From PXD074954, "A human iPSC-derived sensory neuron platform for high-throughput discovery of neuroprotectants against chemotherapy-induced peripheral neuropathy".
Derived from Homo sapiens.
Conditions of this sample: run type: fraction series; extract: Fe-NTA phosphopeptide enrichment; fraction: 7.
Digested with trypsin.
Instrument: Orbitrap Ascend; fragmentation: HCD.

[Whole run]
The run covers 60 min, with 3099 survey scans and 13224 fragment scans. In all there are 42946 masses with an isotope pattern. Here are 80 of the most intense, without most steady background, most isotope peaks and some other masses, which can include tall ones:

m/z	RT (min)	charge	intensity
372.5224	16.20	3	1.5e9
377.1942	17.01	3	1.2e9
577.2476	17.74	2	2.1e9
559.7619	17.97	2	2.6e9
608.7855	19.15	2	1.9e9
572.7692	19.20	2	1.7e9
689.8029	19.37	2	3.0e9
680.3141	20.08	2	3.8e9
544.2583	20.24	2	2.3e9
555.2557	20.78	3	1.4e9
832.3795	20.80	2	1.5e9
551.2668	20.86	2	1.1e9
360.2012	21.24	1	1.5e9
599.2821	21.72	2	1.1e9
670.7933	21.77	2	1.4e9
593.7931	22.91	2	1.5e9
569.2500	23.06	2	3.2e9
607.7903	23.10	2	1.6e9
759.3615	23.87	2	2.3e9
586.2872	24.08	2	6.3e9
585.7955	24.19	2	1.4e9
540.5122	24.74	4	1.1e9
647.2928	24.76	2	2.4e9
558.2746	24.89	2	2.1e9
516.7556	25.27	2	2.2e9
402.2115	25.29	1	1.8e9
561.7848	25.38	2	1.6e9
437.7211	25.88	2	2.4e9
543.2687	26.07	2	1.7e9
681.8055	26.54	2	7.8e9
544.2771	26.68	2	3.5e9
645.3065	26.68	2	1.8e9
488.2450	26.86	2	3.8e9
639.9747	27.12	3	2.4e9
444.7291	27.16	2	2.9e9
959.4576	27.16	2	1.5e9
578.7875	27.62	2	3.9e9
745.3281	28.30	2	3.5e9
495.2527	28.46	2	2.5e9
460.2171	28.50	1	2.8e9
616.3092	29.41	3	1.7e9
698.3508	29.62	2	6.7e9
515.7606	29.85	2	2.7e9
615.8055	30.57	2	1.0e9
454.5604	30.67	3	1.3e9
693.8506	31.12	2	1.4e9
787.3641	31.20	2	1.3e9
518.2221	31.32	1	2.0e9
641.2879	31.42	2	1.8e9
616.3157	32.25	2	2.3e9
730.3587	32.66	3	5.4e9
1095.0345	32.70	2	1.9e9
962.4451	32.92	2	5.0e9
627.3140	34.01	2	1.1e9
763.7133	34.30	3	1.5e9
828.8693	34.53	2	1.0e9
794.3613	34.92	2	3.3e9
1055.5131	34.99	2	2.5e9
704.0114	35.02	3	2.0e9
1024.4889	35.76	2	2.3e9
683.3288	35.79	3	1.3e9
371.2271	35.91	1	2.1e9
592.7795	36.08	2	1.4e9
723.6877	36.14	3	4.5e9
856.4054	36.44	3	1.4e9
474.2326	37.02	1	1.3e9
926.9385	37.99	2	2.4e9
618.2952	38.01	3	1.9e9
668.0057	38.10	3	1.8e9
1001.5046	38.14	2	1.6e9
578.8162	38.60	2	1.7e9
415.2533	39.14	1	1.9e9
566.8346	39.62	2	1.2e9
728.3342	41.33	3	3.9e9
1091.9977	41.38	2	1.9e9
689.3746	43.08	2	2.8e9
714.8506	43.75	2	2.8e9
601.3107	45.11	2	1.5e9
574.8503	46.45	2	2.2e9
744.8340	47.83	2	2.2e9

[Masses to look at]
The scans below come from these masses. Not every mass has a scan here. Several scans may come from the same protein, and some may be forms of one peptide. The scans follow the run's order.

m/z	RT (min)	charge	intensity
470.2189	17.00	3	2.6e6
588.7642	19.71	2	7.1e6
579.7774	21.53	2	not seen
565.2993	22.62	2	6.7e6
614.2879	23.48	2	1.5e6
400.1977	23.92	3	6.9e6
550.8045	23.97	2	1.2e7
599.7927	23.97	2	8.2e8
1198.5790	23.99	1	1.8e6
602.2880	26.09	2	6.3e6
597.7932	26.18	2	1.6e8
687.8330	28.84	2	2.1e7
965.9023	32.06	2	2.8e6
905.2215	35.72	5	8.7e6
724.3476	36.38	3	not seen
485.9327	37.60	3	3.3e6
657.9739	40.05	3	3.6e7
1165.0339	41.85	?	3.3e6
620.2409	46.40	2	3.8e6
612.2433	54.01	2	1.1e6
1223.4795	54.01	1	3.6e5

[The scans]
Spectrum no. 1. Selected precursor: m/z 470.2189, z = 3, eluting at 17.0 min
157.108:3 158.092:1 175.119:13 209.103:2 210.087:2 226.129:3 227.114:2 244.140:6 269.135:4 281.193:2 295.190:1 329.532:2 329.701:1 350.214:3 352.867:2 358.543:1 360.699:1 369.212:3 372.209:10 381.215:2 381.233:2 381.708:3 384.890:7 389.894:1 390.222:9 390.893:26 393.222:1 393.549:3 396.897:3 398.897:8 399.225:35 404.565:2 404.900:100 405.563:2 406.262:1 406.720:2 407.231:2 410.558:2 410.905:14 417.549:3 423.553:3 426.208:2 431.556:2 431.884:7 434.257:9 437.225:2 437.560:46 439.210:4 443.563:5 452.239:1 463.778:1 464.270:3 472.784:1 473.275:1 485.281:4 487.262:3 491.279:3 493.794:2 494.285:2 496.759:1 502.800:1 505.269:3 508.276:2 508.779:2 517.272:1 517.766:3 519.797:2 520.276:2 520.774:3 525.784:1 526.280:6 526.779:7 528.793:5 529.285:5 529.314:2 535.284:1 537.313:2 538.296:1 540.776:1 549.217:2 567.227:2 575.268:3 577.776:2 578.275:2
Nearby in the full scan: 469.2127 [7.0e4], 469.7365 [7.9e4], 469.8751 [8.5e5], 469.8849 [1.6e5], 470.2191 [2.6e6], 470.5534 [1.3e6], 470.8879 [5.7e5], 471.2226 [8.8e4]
Interpreted peaks: 175.12 (y(1) +R) | 434.26 (b(1) +[TMTpro]-E) | 491.28 (b(2) +G) | 157.11 (y(1)-18) | 158.09 (y(1)-17) | 244.14 (y(2)-98) | 439.21 (y(7)-98(2+)) | 473.28 (b(2)-18) | 407.23 (b(5)-98(2+)) | 485.28 (b(6)-98(2+)) | 406.26 (a(1)) | 437.56 (precursor-98(3+))
Possible sequences:
1. [TMTpro]-EGPRS[Phospho]RS[Phospho]R: likely, 70%
Protein: Apoptotic chromatin condensation inducer in the nucleus (ACIN1, Q9UKV3), if the peptide is right

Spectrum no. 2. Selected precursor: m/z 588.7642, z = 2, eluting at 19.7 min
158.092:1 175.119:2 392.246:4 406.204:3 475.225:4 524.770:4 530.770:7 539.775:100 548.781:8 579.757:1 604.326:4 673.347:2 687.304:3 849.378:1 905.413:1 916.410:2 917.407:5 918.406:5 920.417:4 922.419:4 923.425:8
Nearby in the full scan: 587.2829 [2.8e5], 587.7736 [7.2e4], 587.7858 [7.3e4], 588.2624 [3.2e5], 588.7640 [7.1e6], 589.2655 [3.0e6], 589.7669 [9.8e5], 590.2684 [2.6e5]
Interpreted peaks: 175.12 (y(1) +R) | 406.20 (y(4) +SGS) | 392.25 (b(1) +[TMTpro]-S) | 604.33 (b(3) +PD) | 158.09 (y(1)-17) | 475.23 (y(5)-98) | 687.30 (y(7)-98) | 673.35 (b(4)-98) | 539.78 (precursor-98(2+)) | 579.76 (precursor-18(2+))
Possible sequences:
1. [TMTpro]-SPDS[Phospho]SGSR: very likely, 95%
Protein: Apoptotic chromatin condensation inducer in the nucleus (ACIN1, Q9UKV3)

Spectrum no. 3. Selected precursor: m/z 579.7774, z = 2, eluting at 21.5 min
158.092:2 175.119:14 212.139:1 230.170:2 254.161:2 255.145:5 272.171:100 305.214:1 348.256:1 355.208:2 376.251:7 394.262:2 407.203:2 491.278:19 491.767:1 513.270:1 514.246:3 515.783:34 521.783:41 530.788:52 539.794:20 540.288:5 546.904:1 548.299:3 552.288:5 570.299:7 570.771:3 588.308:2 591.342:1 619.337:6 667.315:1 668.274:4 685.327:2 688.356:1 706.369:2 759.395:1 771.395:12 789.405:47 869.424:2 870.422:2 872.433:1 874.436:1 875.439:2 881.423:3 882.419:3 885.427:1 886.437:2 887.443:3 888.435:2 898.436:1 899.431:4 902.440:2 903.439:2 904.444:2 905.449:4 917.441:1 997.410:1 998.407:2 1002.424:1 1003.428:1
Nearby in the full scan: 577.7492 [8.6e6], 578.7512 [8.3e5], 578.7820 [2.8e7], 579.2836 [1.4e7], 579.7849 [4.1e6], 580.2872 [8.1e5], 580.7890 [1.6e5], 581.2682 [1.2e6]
Interpreted peaks: 175.12 (y(1) +R) | 272.17 (y(2) +P) | 668.27 (y(6)) | 376.25 (b(1) +[TMTpro]-A) | 491.28 (b(2) +D) | 548.30 (b(3) +G) | 619.34 (b(4) +A) | 706.37 (b(5) +S) | 158.09 (y(1)-17) | 254.16 (y(2)-18) | 255.15 (y(2)-17) | 355.21 (y(3)-98) | 570.30 (y(6)-98) | 685.33 (y(7)-98) | 688.36 (b(5)-18) | 789.41 (b(6)-98) | 348.26 (a(1)) | 591.34 (a(4)) | 530.79 (precursor-98(2+)) | 570.77 (precursor-18(2+)) | 305.21 (tag ion)
Possible sequences:
1. [TMTpro]-ADGAST[Phospho]PR: near certain, 99%
Protein: Frizzled-6 (FZD6, O60353)

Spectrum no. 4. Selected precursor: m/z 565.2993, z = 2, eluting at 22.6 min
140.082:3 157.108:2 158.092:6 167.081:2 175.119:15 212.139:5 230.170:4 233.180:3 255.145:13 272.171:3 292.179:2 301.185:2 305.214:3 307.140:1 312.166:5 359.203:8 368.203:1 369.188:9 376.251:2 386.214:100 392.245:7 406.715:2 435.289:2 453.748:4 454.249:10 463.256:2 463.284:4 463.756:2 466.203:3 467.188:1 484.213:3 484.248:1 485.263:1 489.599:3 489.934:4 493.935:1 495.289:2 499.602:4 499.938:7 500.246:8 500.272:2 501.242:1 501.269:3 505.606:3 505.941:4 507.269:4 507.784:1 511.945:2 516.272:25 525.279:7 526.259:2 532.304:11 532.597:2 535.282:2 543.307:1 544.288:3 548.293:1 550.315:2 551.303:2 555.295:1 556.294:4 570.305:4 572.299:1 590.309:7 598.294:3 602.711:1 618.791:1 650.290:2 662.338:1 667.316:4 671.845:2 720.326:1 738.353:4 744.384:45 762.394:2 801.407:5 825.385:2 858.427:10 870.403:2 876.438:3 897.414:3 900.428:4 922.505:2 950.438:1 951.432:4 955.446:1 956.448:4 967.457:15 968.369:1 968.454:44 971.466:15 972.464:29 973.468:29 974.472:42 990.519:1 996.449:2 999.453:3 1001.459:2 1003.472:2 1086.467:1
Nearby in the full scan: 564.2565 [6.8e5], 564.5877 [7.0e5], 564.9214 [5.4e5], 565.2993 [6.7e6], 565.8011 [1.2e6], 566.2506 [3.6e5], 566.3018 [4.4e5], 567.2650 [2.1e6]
Interpreted peaks: 175.12 (y(1) +R) | 272.17 (y(2) +P) | 386.21 (y(4) +GG) | 501.24 (y(5) +D) | 598.29 (y(6) +P) | 667.32 (y(7) +S[Dehydrated]) | 738.35 (y(8) +A) | 392.25 (b(1) +[TMTpro]-S) | 463.28 (b(2) +A) | 532.30 (b(3) +S[Dehydrated]) | 744.38 (b(5) +PD) | 801.41 (b(6) +G) | 858.43 (b(7) +G) | 157.11 (y(1)-18) | 158.09 (y(1)-17) | 255.15 (y(2)-17) | 312.17 (y(3)-17) | 368.20 (y(4)-18) | 369.19 (y(4)-17) | 484.21 (y(5)-17) | 650.29 (y(7)-17) | 435.29 (a(2)) | 556.29 (precursor-18(2+)) | 305.21 (tag ion)
Possible sequences:
1. [TMTpro]-SAS[Dehydrated]PDGGPR: very likely, 90%
Protein: GRB10-interacting GYF protein 1 (GIGYF1, O75420)

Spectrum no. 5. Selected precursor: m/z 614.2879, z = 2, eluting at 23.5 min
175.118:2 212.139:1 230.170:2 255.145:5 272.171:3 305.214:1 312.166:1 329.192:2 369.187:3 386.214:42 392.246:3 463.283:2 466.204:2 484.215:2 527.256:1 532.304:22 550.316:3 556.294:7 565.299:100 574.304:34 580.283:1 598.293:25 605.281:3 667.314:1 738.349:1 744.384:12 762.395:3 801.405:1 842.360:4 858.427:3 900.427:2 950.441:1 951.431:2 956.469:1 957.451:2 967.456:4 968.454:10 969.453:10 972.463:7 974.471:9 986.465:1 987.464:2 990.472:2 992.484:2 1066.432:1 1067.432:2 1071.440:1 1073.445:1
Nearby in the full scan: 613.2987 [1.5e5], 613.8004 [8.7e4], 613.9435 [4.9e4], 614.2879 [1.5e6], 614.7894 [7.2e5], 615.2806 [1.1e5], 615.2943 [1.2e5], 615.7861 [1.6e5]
Compared with scan 4, the neutral mass is about 97.98 Da heavier. Shared peaks include scan 4's b(1), b(2), y(1), y(2), y(4) and y(6). Shifted by that mass: that scan's b(5) to 842.36.
Interpreted peaks: 175.12 (y(1) +R) | 272.17 (y(2) +P) | 329.19 (y(3) +G) | 386.21 (y(4) +G) | 598.29 (y(6) +PD) | 392.25 (b(1) +[TMTpro]-S) | 463.28 (b(2) +A) | 842.36 (b(5) +S[Phospho]PD) | 255.15 (y(2)-17) | 312.17 (y(3)-17) | 369.19 (y(4)-17) | 484.22 (y(5)-17) | 580.28 (y(6)-18) | 667.31 (y(7)-98) | 738.35 (y(8)-98) | 532.30 (b(3)-98) | 744.38 (b(5)-98) | 801.41 (b(6)-98) | 858.43 (b(7)-98) | 565.30 (precursor-98(2+)) | 605.28 (precursor-18(2+)) | 305.21 (tag ion)
Possible sequences:
1. [TMTpro]-SAS[Phospho]PDGGPR: near certain, 99%
Protein: GRB10-interacting GYF protein 1 (GIGYF1, O75420)

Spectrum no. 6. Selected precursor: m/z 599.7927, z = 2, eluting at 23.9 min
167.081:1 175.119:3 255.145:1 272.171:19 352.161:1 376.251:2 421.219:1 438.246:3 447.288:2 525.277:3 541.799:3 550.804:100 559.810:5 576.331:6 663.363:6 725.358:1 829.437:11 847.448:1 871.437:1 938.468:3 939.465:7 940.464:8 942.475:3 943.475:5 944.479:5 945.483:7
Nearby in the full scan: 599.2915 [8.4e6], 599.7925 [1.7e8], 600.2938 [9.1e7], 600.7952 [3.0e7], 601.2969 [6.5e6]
Interpreted peaks: 175.12 (y(1) +R) | 272.17 (y(2) +P) | 376.25 (b(1) +[TMTpro]-A) | 447.29 (b(2) +A) | 576.33 (b(3) +E) | 663.36 (b(4) +S) | 255.15 (y(2)-17) | 438.25 (y(4)-98) | 525.28 (y(5)-98) | 725.36 (y(7)-98) | 829.44 (b(6)-98) | 550.80 (precursor-98(2+))
Possible sequences:
1. [TMTpro]-AAESPS[Phospho]PR: near certain, 98%
Protein: Uncharacterized protein KIAA1671 (KIAA1671, Q9BY89)

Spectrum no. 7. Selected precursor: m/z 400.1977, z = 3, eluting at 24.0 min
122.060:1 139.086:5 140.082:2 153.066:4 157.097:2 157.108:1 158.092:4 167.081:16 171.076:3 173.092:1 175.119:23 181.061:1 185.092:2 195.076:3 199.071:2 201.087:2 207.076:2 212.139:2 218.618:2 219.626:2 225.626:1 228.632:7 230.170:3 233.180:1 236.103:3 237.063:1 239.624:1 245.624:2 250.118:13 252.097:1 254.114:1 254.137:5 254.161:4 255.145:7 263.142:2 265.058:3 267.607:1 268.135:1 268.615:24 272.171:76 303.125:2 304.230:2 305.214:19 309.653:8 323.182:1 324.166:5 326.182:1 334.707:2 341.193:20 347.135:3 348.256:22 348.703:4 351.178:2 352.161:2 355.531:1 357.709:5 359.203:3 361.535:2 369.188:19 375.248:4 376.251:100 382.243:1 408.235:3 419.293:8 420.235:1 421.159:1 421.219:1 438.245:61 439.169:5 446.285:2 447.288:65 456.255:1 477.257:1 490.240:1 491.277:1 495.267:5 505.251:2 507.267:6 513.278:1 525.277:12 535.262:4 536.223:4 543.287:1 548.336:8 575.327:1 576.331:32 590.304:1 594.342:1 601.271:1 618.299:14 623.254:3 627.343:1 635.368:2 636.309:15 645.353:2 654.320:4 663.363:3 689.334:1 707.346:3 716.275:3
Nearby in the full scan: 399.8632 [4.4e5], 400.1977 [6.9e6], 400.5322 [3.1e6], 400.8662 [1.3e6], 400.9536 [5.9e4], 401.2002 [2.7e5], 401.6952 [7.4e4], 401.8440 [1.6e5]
Same neutral mass as scan 6, in a different charge state and at about the same time. The peaks in common include scan 6's b(1), b(2), b(3), b(4), y(1) and y(2).
Interpreted peaks: 175.12 (y(1) +R) | 272.17 (y(2) +P) | 439.17 (y(3) +S[Phospho]) | 536.22 (y(4) +P) | 268.62 (y(4)(2+)) | 623.25 (y(5) +S) | 376.25 (b(1) +[TMTpro]-A) | 447.29 (b(2) +A) | 576.33 (b(3) +E) | 663.36 (b(4) +S) | 157.11 (y(1)-18) | 158.09 (y(1)-17) | 254.16 (y(2)-18) | 255.15 (y(2)-17) | 341.19 (y(3)-98) | 421.16 (y(3)-18) | 438.25 (y(4)-98) | 219.63 (y(4)-98(2+)) | 525.28 (y(5)-98) | 263.14 (y(5)-98(2+)) | 303.13 (y(5)-18(2+)) | 654.32 (y(6)-98) | 645.35 (b(4)-18) | 348.26 (a(1)) | 419.29 (a(2)) | 548.34 (a(3)) | 635.37 (a(4)) | 157.10 (internal-SP-28) | 167.08 (internal-SP-18) | 173.09 (internal-AE-28) | 185.09 (internal-SP) | 201.09 (internal-AE) | 237.06 (internal-PS[Phospho]-28) | 265.06 (internal-PS[Phospho]) | 305.21 (tag ion)
Possible sequences:
1. [TMTpro]-AAESPS[Phospho]PR: near certain, 99%
Protein: Uncharacterized protein KIAA1671 (KIAA1671, Q9BY89)

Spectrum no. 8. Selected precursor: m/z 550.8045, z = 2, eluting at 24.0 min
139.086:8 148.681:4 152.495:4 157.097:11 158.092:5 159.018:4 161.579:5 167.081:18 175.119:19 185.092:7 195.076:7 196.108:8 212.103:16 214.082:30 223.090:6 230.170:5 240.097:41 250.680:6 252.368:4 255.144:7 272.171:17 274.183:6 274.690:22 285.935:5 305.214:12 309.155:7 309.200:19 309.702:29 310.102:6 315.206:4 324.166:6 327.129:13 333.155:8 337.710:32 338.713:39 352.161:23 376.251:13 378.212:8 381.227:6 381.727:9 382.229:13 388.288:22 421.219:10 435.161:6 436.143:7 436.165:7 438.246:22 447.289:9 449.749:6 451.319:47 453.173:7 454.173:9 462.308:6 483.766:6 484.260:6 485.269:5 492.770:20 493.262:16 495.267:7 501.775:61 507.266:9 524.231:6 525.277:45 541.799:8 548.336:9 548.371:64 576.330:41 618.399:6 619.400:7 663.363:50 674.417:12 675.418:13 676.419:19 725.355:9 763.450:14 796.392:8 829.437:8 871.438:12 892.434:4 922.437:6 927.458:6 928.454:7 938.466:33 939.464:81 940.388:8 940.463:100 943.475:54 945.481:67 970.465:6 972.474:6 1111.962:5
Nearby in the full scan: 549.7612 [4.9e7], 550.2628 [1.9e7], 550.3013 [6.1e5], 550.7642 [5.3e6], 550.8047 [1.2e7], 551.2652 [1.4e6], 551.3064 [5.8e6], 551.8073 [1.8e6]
Compared with scan 6, this peptide measures about 97.98 Da lighter. Shared peaks include scan 6's b(1), b(2), b(3), b(4), y(1) and y(2).
Interpreted peaks: 175.12 (y(1) +R) | 272.17 (y(2) +P) | 438.25 (y(4) +PS[Dehydrated]) | 525.28 (y(5) +S) | 725.36 (y(7) +AE) | 376.25 (b(1) +[TMTpro]-A) | 447.29 (b(2) +A) | 576.33 (b(3) +E) | 663.36 (b(4) +S) | 829.44 (b(6) +PS[Dehydrated]) | 158.09 (y(1)-17) | 255.14 (y(2)-17) | 324.17 (y(3)-17) | 421.22 (y(4)-17) | 507.27 (y(5)-18) | 548.34 (a(3)) | 541.80 (precursor-18(2+)) | 305.21 (tag ion)
Possible sequences:
1. [TMTpro]-AAESPS[Dehydrated]PR: very likely, 90%
Protein: Uncharacterized protein KIAA1671 (KIAA1671, Q9BY89)

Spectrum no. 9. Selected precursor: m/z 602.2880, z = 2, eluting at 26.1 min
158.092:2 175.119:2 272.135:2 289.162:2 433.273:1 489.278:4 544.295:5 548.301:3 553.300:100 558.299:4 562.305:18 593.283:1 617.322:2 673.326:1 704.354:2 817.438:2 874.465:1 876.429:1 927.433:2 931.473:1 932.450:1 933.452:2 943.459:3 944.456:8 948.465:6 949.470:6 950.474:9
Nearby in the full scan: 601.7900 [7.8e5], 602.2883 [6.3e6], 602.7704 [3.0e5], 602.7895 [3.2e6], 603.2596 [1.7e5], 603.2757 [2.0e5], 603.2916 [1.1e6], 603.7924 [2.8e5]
Interpreted peaks: 175.12 (y(1) +R) | 289.16 (y(3) +GG) | 489.28 (y(5) +SL) | 433.27 (b(1) +[TMTpro]-Q) | 548.30 (b(2) +D) | 158.09 (y(1)-17) | 272.14 (y(3)-17) | 558.30 (y(6)-98) | 673.33 (y(7)-98) | 617.32 (b(3)-98) | 704.35 (b(4)-98) | 817.44 (b(5)-98) | 874.47 (b(6)-98) | 931.47 (b(7)-98) | 553.30 (precursor-98(2+)) | 593.28 (precursor-18(2+))
Possible sequences:
1. [TMTpro]-QDS[Phospho]SLGGR: near certain, 98%
Protein: Caskin-1 (CASKIN1, Q8WXD9)

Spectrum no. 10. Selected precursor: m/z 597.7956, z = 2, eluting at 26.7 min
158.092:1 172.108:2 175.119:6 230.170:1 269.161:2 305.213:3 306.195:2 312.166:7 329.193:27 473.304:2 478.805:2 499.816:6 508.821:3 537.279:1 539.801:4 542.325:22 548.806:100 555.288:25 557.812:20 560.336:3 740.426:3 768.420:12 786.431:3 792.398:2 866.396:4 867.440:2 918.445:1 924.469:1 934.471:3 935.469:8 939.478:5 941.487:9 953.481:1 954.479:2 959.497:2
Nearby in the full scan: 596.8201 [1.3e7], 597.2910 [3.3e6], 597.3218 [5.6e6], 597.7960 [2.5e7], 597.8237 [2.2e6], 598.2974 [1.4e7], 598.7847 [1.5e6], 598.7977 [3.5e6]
Interpreted peaks: 175.12 (y(1) +R) | 329.19 (y(3) +PG) | 555.29 (y(5) +PE) | 473.30 (b(2) +[TMTpro]-PA) | 866.40 (b(5) +S[Phospho]PE) | 158.09 (y(1)-17) | 312.17 (y(3)-17) | 537.28 (y(5)-18) | 542.33 (b(3)-98) | 768.42 (b(5)-98) | 548.81 (precursor-98(2+)) | 305.21 (tag ion)
Possible sequences:
1. [TMTpro]-PAS[Phospho]PEPGR: near certain, 98%
Protein: Caskin-1 (CASKIN1, Q8WXD9)

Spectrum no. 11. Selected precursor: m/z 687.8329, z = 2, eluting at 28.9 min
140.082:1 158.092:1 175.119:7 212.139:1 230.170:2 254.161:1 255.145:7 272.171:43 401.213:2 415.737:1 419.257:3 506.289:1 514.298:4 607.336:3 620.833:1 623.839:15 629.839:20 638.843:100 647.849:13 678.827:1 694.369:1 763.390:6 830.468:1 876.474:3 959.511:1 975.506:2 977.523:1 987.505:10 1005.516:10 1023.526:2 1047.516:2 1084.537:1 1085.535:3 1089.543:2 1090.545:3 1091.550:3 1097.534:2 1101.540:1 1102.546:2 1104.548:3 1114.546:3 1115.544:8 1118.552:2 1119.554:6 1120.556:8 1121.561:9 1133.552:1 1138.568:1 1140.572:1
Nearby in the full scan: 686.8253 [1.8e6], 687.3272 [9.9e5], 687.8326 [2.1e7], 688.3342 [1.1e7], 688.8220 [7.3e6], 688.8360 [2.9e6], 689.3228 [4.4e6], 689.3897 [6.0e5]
Interpreted peaks: 175.12 (y(1) +R) | 272.17 (y(2) +P) | 401.21 (y(3) +E) | 514.30 (y(4) +I) | 419.26 (b(1) +[TMTpro]-N) | 506.29 (b(2) +S) | 607.34 (b(3) +T) | 694.37 (b(4) +S) | 158.09 (y(1)-17) | 254.16 (y(2)-18) | 255.15 (y(2)-17) | 763.39 (b(5)-98) | 876.47 (b(6)-98) | 1005.52 (b(7)-98) | 638.84 (precursor-98(2+)) | 678.83 (precursor-18(2+))
Possible sequences:
1. [TMTpro]-NSTSS[Phospho]IEPR: very likely, 95%
Protein: Isoform 2 of Mitogen-activated protein kinase kinase kinase kinase 4 (MAP4K4, O95819-2) (or a close relative)

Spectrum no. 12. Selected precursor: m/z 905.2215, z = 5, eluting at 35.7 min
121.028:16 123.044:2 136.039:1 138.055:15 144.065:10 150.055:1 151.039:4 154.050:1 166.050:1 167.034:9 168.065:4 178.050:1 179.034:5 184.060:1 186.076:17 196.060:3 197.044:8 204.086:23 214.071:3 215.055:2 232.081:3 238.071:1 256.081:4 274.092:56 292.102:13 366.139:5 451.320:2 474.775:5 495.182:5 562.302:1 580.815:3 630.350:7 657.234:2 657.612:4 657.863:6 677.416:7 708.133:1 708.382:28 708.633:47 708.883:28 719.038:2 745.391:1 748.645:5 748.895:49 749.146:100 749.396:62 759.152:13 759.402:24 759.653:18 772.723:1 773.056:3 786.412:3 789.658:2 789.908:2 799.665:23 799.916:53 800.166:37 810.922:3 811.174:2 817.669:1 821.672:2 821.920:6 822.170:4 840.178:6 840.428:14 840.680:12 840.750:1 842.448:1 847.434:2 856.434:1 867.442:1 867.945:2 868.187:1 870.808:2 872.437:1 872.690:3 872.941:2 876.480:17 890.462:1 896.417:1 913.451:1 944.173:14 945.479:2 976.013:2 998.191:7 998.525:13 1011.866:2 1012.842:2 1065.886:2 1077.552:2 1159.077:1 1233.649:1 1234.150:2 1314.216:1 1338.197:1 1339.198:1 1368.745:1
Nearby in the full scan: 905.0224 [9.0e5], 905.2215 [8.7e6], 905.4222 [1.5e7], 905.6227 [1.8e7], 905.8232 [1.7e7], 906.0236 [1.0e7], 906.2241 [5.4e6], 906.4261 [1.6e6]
Interpreted peaks: 451.32 (y(1) +K[TMTpro]) | 677.42 (y(3) +PE) | 474.78 (y(5)(2+) +RD) | 580.82 (y(7)(2+) +PD) | 630.35 (y(8)(2+) +V) | 745.39 (y(10)(2+) +TE) | 842.45 (y(12)(2+) +PP) | 1368.75 (b(10)) | 976.01 (b(15)(2+)) | 138.06 (HexNAc fragment) | 144.07 (HexNAc fragment) | 168.07 (HexNAc-2H2O) | 186.08 (HexNAc-H2O) | 204.09 (HexNAc) | 274.09 (NeuAc-H2O) | 292.10 (NeuAc) | 366.14 (HexHexNAc) | 657.23 (HexHexNAcNeuAc) | 657.61 (Y0(4+)) | 708.38 (Y1(4+)) | 876.48 (Y0(3+)) | 944.17 (Y1(3+)) | 1314.22 (Y0(2+)) | 657.86 (Y0(4+) iso1) | 708.63 (Y1(4+) iso1) | 708.88 (Y1(4+) iso2)
Possible sequences:
1. [TMTpro]-RVPSEAPPTEVPDRDPEK[TMTpro] with O-linked sugar of composition HexNAc2Hex2NeuAc4 (+1894.646 Da); the site is not settled: very likely, 90%
Protein: Dystroglycan 1 (DAG1, Q14118)

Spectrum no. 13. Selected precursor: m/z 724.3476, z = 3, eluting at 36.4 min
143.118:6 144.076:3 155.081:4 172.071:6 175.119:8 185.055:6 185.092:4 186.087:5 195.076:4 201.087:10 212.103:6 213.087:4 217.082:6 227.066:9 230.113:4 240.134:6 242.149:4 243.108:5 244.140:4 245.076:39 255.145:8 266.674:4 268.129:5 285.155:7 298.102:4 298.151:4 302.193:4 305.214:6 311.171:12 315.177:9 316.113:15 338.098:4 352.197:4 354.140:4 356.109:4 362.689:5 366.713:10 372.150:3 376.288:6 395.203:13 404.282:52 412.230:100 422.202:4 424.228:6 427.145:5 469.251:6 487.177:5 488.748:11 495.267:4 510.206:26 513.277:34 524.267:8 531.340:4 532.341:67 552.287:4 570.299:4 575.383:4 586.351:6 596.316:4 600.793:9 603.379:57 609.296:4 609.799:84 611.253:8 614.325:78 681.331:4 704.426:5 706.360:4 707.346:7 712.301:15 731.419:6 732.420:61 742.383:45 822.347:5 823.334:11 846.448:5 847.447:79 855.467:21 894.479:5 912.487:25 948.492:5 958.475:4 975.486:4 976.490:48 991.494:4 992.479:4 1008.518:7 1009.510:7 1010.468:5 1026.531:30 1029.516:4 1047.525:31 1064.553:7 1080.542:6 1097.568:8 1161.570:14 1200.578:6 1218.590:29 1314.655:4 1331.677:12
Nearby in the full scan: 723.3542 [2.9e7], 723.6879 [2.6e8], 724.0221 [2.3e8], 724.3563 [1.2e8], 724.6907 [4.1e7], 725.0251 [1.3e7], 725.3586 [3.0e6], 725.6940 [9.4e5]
Interpreted peaks: 175.12 (y(1) +R) | 510.21 (y(4) +PAS[Phospho]) | 611.25 (y(5) +T) | 712.30 (y(6) +T) | 1010.47 (y(9) +GLQ) | 404.28 (b(1) +[TMTpro]-V) | 532.34 (b(2) +Q) | 603.38 (b(3) +A) | 732.42 (b(4) +E) | 847.45 (b(5) +D) | 976.49 (b(6) +E) | 1047.53 (b(7) +A) | 1161.57 (b(8) +N) | 1218.59 (b(9) +G) | 1331.68 (b(10) +L) | 244.14 (y(2)-98) | 315.18 (y(3)-98) | 412.23 (y(4)-98) | 513.28 (y(5)-98) | 614.33 (y(6)-98) | 742.38 (y(7)-98) | 822.35 (y(7)-18) | 823.33 (y(7)-17) | 855.47 (y(8)-98) | 912.49 (y(9)-98) | 1026.53 (y(10)-98) | 1097.57 (y(11)-98) | 586.35 (b(3)-17) | 958.48 (b(6)-18) | 1029.52 (b(7)-18) | 1200.58 (b(9)-18) | 1314.66 (b(10)-17) | 376.29 (a(1)) | 575.38 (a(3)) | 704.43 (a(4)) | 948.49 (a(6)) | 144.08 (internal-NG-28) | 172.07 (internal-NG) | 186.09 (internal-AN) | 201.09 (internal-AE) | 212.10 (internal-QT-18) | 217.08 (internal-ED-28) | 227.07 (internal-ED-18) | 230.11 (internal-QT) | 242.15 (internal-LQ) | 243.11 (internal-ANG) | 245.08 (internal-ED) | 285.16 (internal-NGL) | 298.10 (internal-AED-18) | 316.11 (internal-AED) | 372.15 (internal-EANG) | 305.21 (tag ion)
Possible sequences:
1. [TMTpro]-VQAEDEANGLQTTPAS[Phospho]R: near certain, 99%
Protein: CAP-Gly domain-containing linker protein 1 (CLIP1, P30622)

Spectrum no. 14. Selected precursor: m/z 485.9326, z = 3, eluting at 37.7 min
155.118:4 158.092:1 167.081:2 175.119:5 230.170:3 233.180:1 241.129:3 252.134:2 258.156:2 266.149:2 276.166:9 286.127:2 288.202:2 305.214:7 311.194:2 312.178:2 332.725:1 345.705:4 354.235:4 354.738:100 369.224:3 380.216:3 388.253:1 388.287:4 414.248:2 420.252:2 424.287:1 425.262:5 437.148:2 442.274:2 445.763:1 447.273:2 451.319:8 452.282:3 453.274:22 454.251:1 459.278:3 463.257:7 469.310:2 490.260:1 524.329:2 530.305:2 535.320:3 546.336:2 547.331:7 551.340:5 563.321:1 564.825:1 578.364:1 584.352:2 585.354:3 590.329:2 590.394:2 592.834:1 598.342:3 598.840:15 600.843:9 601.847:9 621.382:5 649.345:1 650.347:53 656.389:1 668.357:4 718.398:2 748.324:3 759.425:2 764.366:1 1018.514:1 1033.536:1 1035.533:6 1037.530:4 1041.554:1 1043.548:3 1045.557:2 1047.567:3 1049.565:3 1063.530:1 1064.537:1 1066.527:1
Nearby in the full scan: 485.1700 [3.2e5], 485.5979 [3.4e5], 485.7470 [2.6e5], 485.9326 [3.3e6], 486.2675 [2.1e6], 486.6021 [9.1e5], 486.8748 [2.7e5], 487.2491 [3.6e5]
Interpreted peaks: none made
Possible sequences: unidentified

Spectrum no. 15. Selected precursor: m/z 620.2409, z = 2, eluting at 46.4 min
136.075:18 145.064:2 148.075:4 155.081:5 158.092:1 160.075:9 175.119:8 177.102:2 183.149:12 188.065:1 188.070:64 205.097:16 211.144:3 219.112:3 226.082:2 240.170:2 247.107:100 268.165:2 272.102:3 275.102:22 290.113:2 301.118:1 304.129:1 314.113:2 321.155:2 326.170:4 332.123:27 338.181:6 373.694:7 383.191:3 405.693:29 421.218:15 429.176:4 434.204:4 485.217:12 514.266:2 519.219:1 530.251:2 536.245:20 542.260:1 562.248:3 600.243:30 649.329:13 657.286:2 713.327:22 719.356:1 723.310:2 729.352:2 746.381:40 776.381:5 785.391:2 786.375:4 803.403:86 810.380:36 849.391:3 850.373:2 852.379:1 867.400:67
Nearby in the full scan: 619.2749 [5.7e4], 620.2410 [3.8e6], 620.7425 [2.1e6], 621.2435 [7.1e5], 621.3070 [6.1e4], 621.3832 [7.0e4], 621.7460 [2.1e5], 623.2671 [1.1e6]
Interpreted peaks: 175.12 (y(1) +R) | 338.18 (y(2) +Y) | 485.22 (y(3) +M[Oxidation]) | 600.24 (y(4) +D) | 713.33 (y(5) +L) | 810.38 (y(6) +P) | 405.69 (y(6)(2+)) | 867.40 (y(7) +G) | 434.20 (y(7)(2+)) | 158.09 (y(1)-17) | 321.16 (y(2)-17) | 421.22 (y(3)-64) | 536.25 (y(4)-64) | 649.33 (y(5)-64) | 746.38 (y(6)-64) | 373.69 (y(6)-64(2+)) | 803.40 (y(7)-64) | 849.39 (y(7)-18) | 850.37 (y(7)-17) | 275.10 (b(2)-98) | 332.12 (b(3)-98) | 429.18 (b(4)-98) | 542.26 (b(5)-98) | 657.29 (b(6)-98) | 268.17 (internal-GPL) | 326.17 (internal-PLD) | 383.19 (internal-GPLD) | 136.08 (immonium Y)
Possible sequences:
1. [Acetyl]-S[Phospho]YGPLDM[Oxidation]YR: near certain, 99%
Protein: Syntaxin-12 (STX12, Q86Y82)

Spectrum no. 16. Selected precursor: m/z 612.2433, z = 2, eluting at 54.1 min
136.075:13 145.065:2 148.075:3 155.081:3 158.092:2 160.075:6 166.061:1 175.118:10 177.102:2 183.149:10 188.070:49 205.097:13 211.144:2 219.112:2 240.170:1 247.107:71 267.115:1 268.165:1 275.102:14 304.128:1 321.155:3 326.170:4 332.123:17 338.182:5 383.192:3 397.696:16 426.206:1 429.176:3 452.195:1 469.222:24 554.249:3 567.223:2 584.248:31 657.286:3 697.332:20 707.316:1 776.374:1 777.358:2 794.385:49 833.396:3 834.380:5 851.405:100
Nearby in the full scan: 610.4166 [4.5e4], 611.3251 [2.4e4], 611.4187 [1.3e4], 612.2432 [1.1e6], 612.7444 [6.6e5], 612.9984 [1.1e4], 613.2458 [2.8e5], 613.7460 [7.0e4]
Relative to scan 15, this peptide measures about 16.00 Da lighter. The peaks in common include scan 15's y(1) and y(2). Shifted by that mass, divided by the ion's charge: that scan's y(3) to 469.22, y(4) to 584.25, y(5) to 697.33, y(6) to 794.39, y(6)(2+) to 397.70.
Interpreted peaks: 175.12 (y(1) +R) | 338.18 (y(2) +Y) | 469.22 (y(3) +M) | 584.25 (y(4) +D) | 697.33 (y(5) +L) | 794.39 (y(6) +P) | 397.70 (y(6)(2+)) | 851.41 (y(7) +G) | 426.21 (y(7)(2+)) | 158.09 (y(1)-17) | 321.16 (y(2)-17) | 452.20 (y(3)-17) | 567.22 (y(4)-17) | 776.37 (y(6)-18) | 777.36 (y(6)-17) | 833.40 (y(7)-18) | 834.38 (y(7)-17) | 275.10 (b(2)-98) | 332.12 (b(3)-98) | 429.18 (b(4)-98) | 657.29 (b(6)-98) | 155.08 (internal-GP) | 183.15 (internal-PL-28) | 211.14 (internal-PL) | 268.17 (internal-GPL) | 326.17 (internal-PLD) | 383.19 (internal-GPLD) | 136.08 (immonium Y)
Possible sequences:
1. [Acetyl]-S[Phospho]YGPLDMYR: near certain, 99%
Protein: Syntaxin-12 (STX12, Q86Y82)

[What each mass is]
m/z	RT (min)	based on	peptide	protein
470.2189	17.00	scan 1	[TMTpro]-EGPRS[Phospho]RS[Phospho]R (uncertain)	ACIN1, if the peptide is right
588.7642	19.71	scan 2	[TMTpro]-SPDS[Phospho]SGSR	ACIN1
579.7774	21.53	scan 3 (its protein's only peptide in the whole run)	[TMTpro]-ADGAST[Phospho]PR	FZD6 (rests on one peptide)
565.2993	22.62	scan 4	[TMTpro]-SAS[Dehydrated]PDGGPR	GIGYF1
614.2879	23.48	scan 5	[TMTpro]-SAS[Phospho]PDGGPR	GIGYF1
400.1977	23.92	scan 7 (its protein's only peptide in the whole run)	[TMTpro]-AAESPS[Phospho]PR	KIAA1671 (rests on one peptide)
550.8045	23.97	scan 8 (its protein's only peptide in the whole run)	[TMTpro]-AAESPS[Dehydrated]PR	KIAA1671 (rests on one peptide)
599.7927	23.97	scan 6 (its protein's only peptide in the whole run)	[TMTpro]-AAESPS[Phospho]PR	KIAA1671 (rests on one peptide)
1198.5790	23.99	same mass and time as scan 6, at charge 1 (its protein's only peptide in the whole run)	[TMTpro]-AAESPS[Phospho]PR	KIAA1671 (rests on one peptide)
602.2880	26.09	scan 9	[TMTpro]-QDS[Phospho]SLGGR	CASKIN1
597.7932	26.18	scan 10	[TMTpro]-PAS[Phospho]PEPGR	CASKIN1
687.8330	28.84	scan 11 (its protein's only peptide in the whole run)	[TMTpro]-NSTSS[Phospho]IEPR	MAP4K4 (or a close relative) (rests on one peptide)
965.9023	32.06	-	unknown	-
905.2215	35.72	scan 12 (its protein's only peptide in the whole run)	[TMTpro]-RVPSEAPPTEVPDRDPEK[TMTpro] and O-linked sugar of composition HexNAc2Hex2NeuAc4 (+1894.646 Da), position not fixed by the fragments	DAG1 (rests on one peptide)
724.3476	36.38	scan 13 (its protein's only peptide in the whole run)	[TMTpro]-VQAEDEANGLQTTPAS[Phospho]R	CLIP1 (rests on one peptide)
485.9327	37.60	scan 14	unknown	-
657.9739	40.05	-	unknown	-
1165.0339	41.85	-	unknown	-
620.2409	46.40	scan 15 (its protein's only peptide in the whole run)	[Acetyl]-S[Phospho]YGPLDM[Oxidation]YR	STX12 (rests on one peptide)
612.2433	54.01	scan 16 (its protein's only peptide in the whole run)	[Acetyl]-S[Phospho]YGPLDMYR	STX12 (rests on one peptide)
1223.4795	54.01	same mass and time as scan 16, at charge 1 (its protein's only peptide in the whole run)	[Acetyl]-S[Phospho]YGPLDMYR	STX12 (rests on one peptide)

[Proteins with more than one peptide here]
- Scans 9 and 10: 2 peptides of Caskin-1 (CASKIN1, Q8WXD9). These scans cover residues 692-699 and 1032-1039 of its 1431 residues.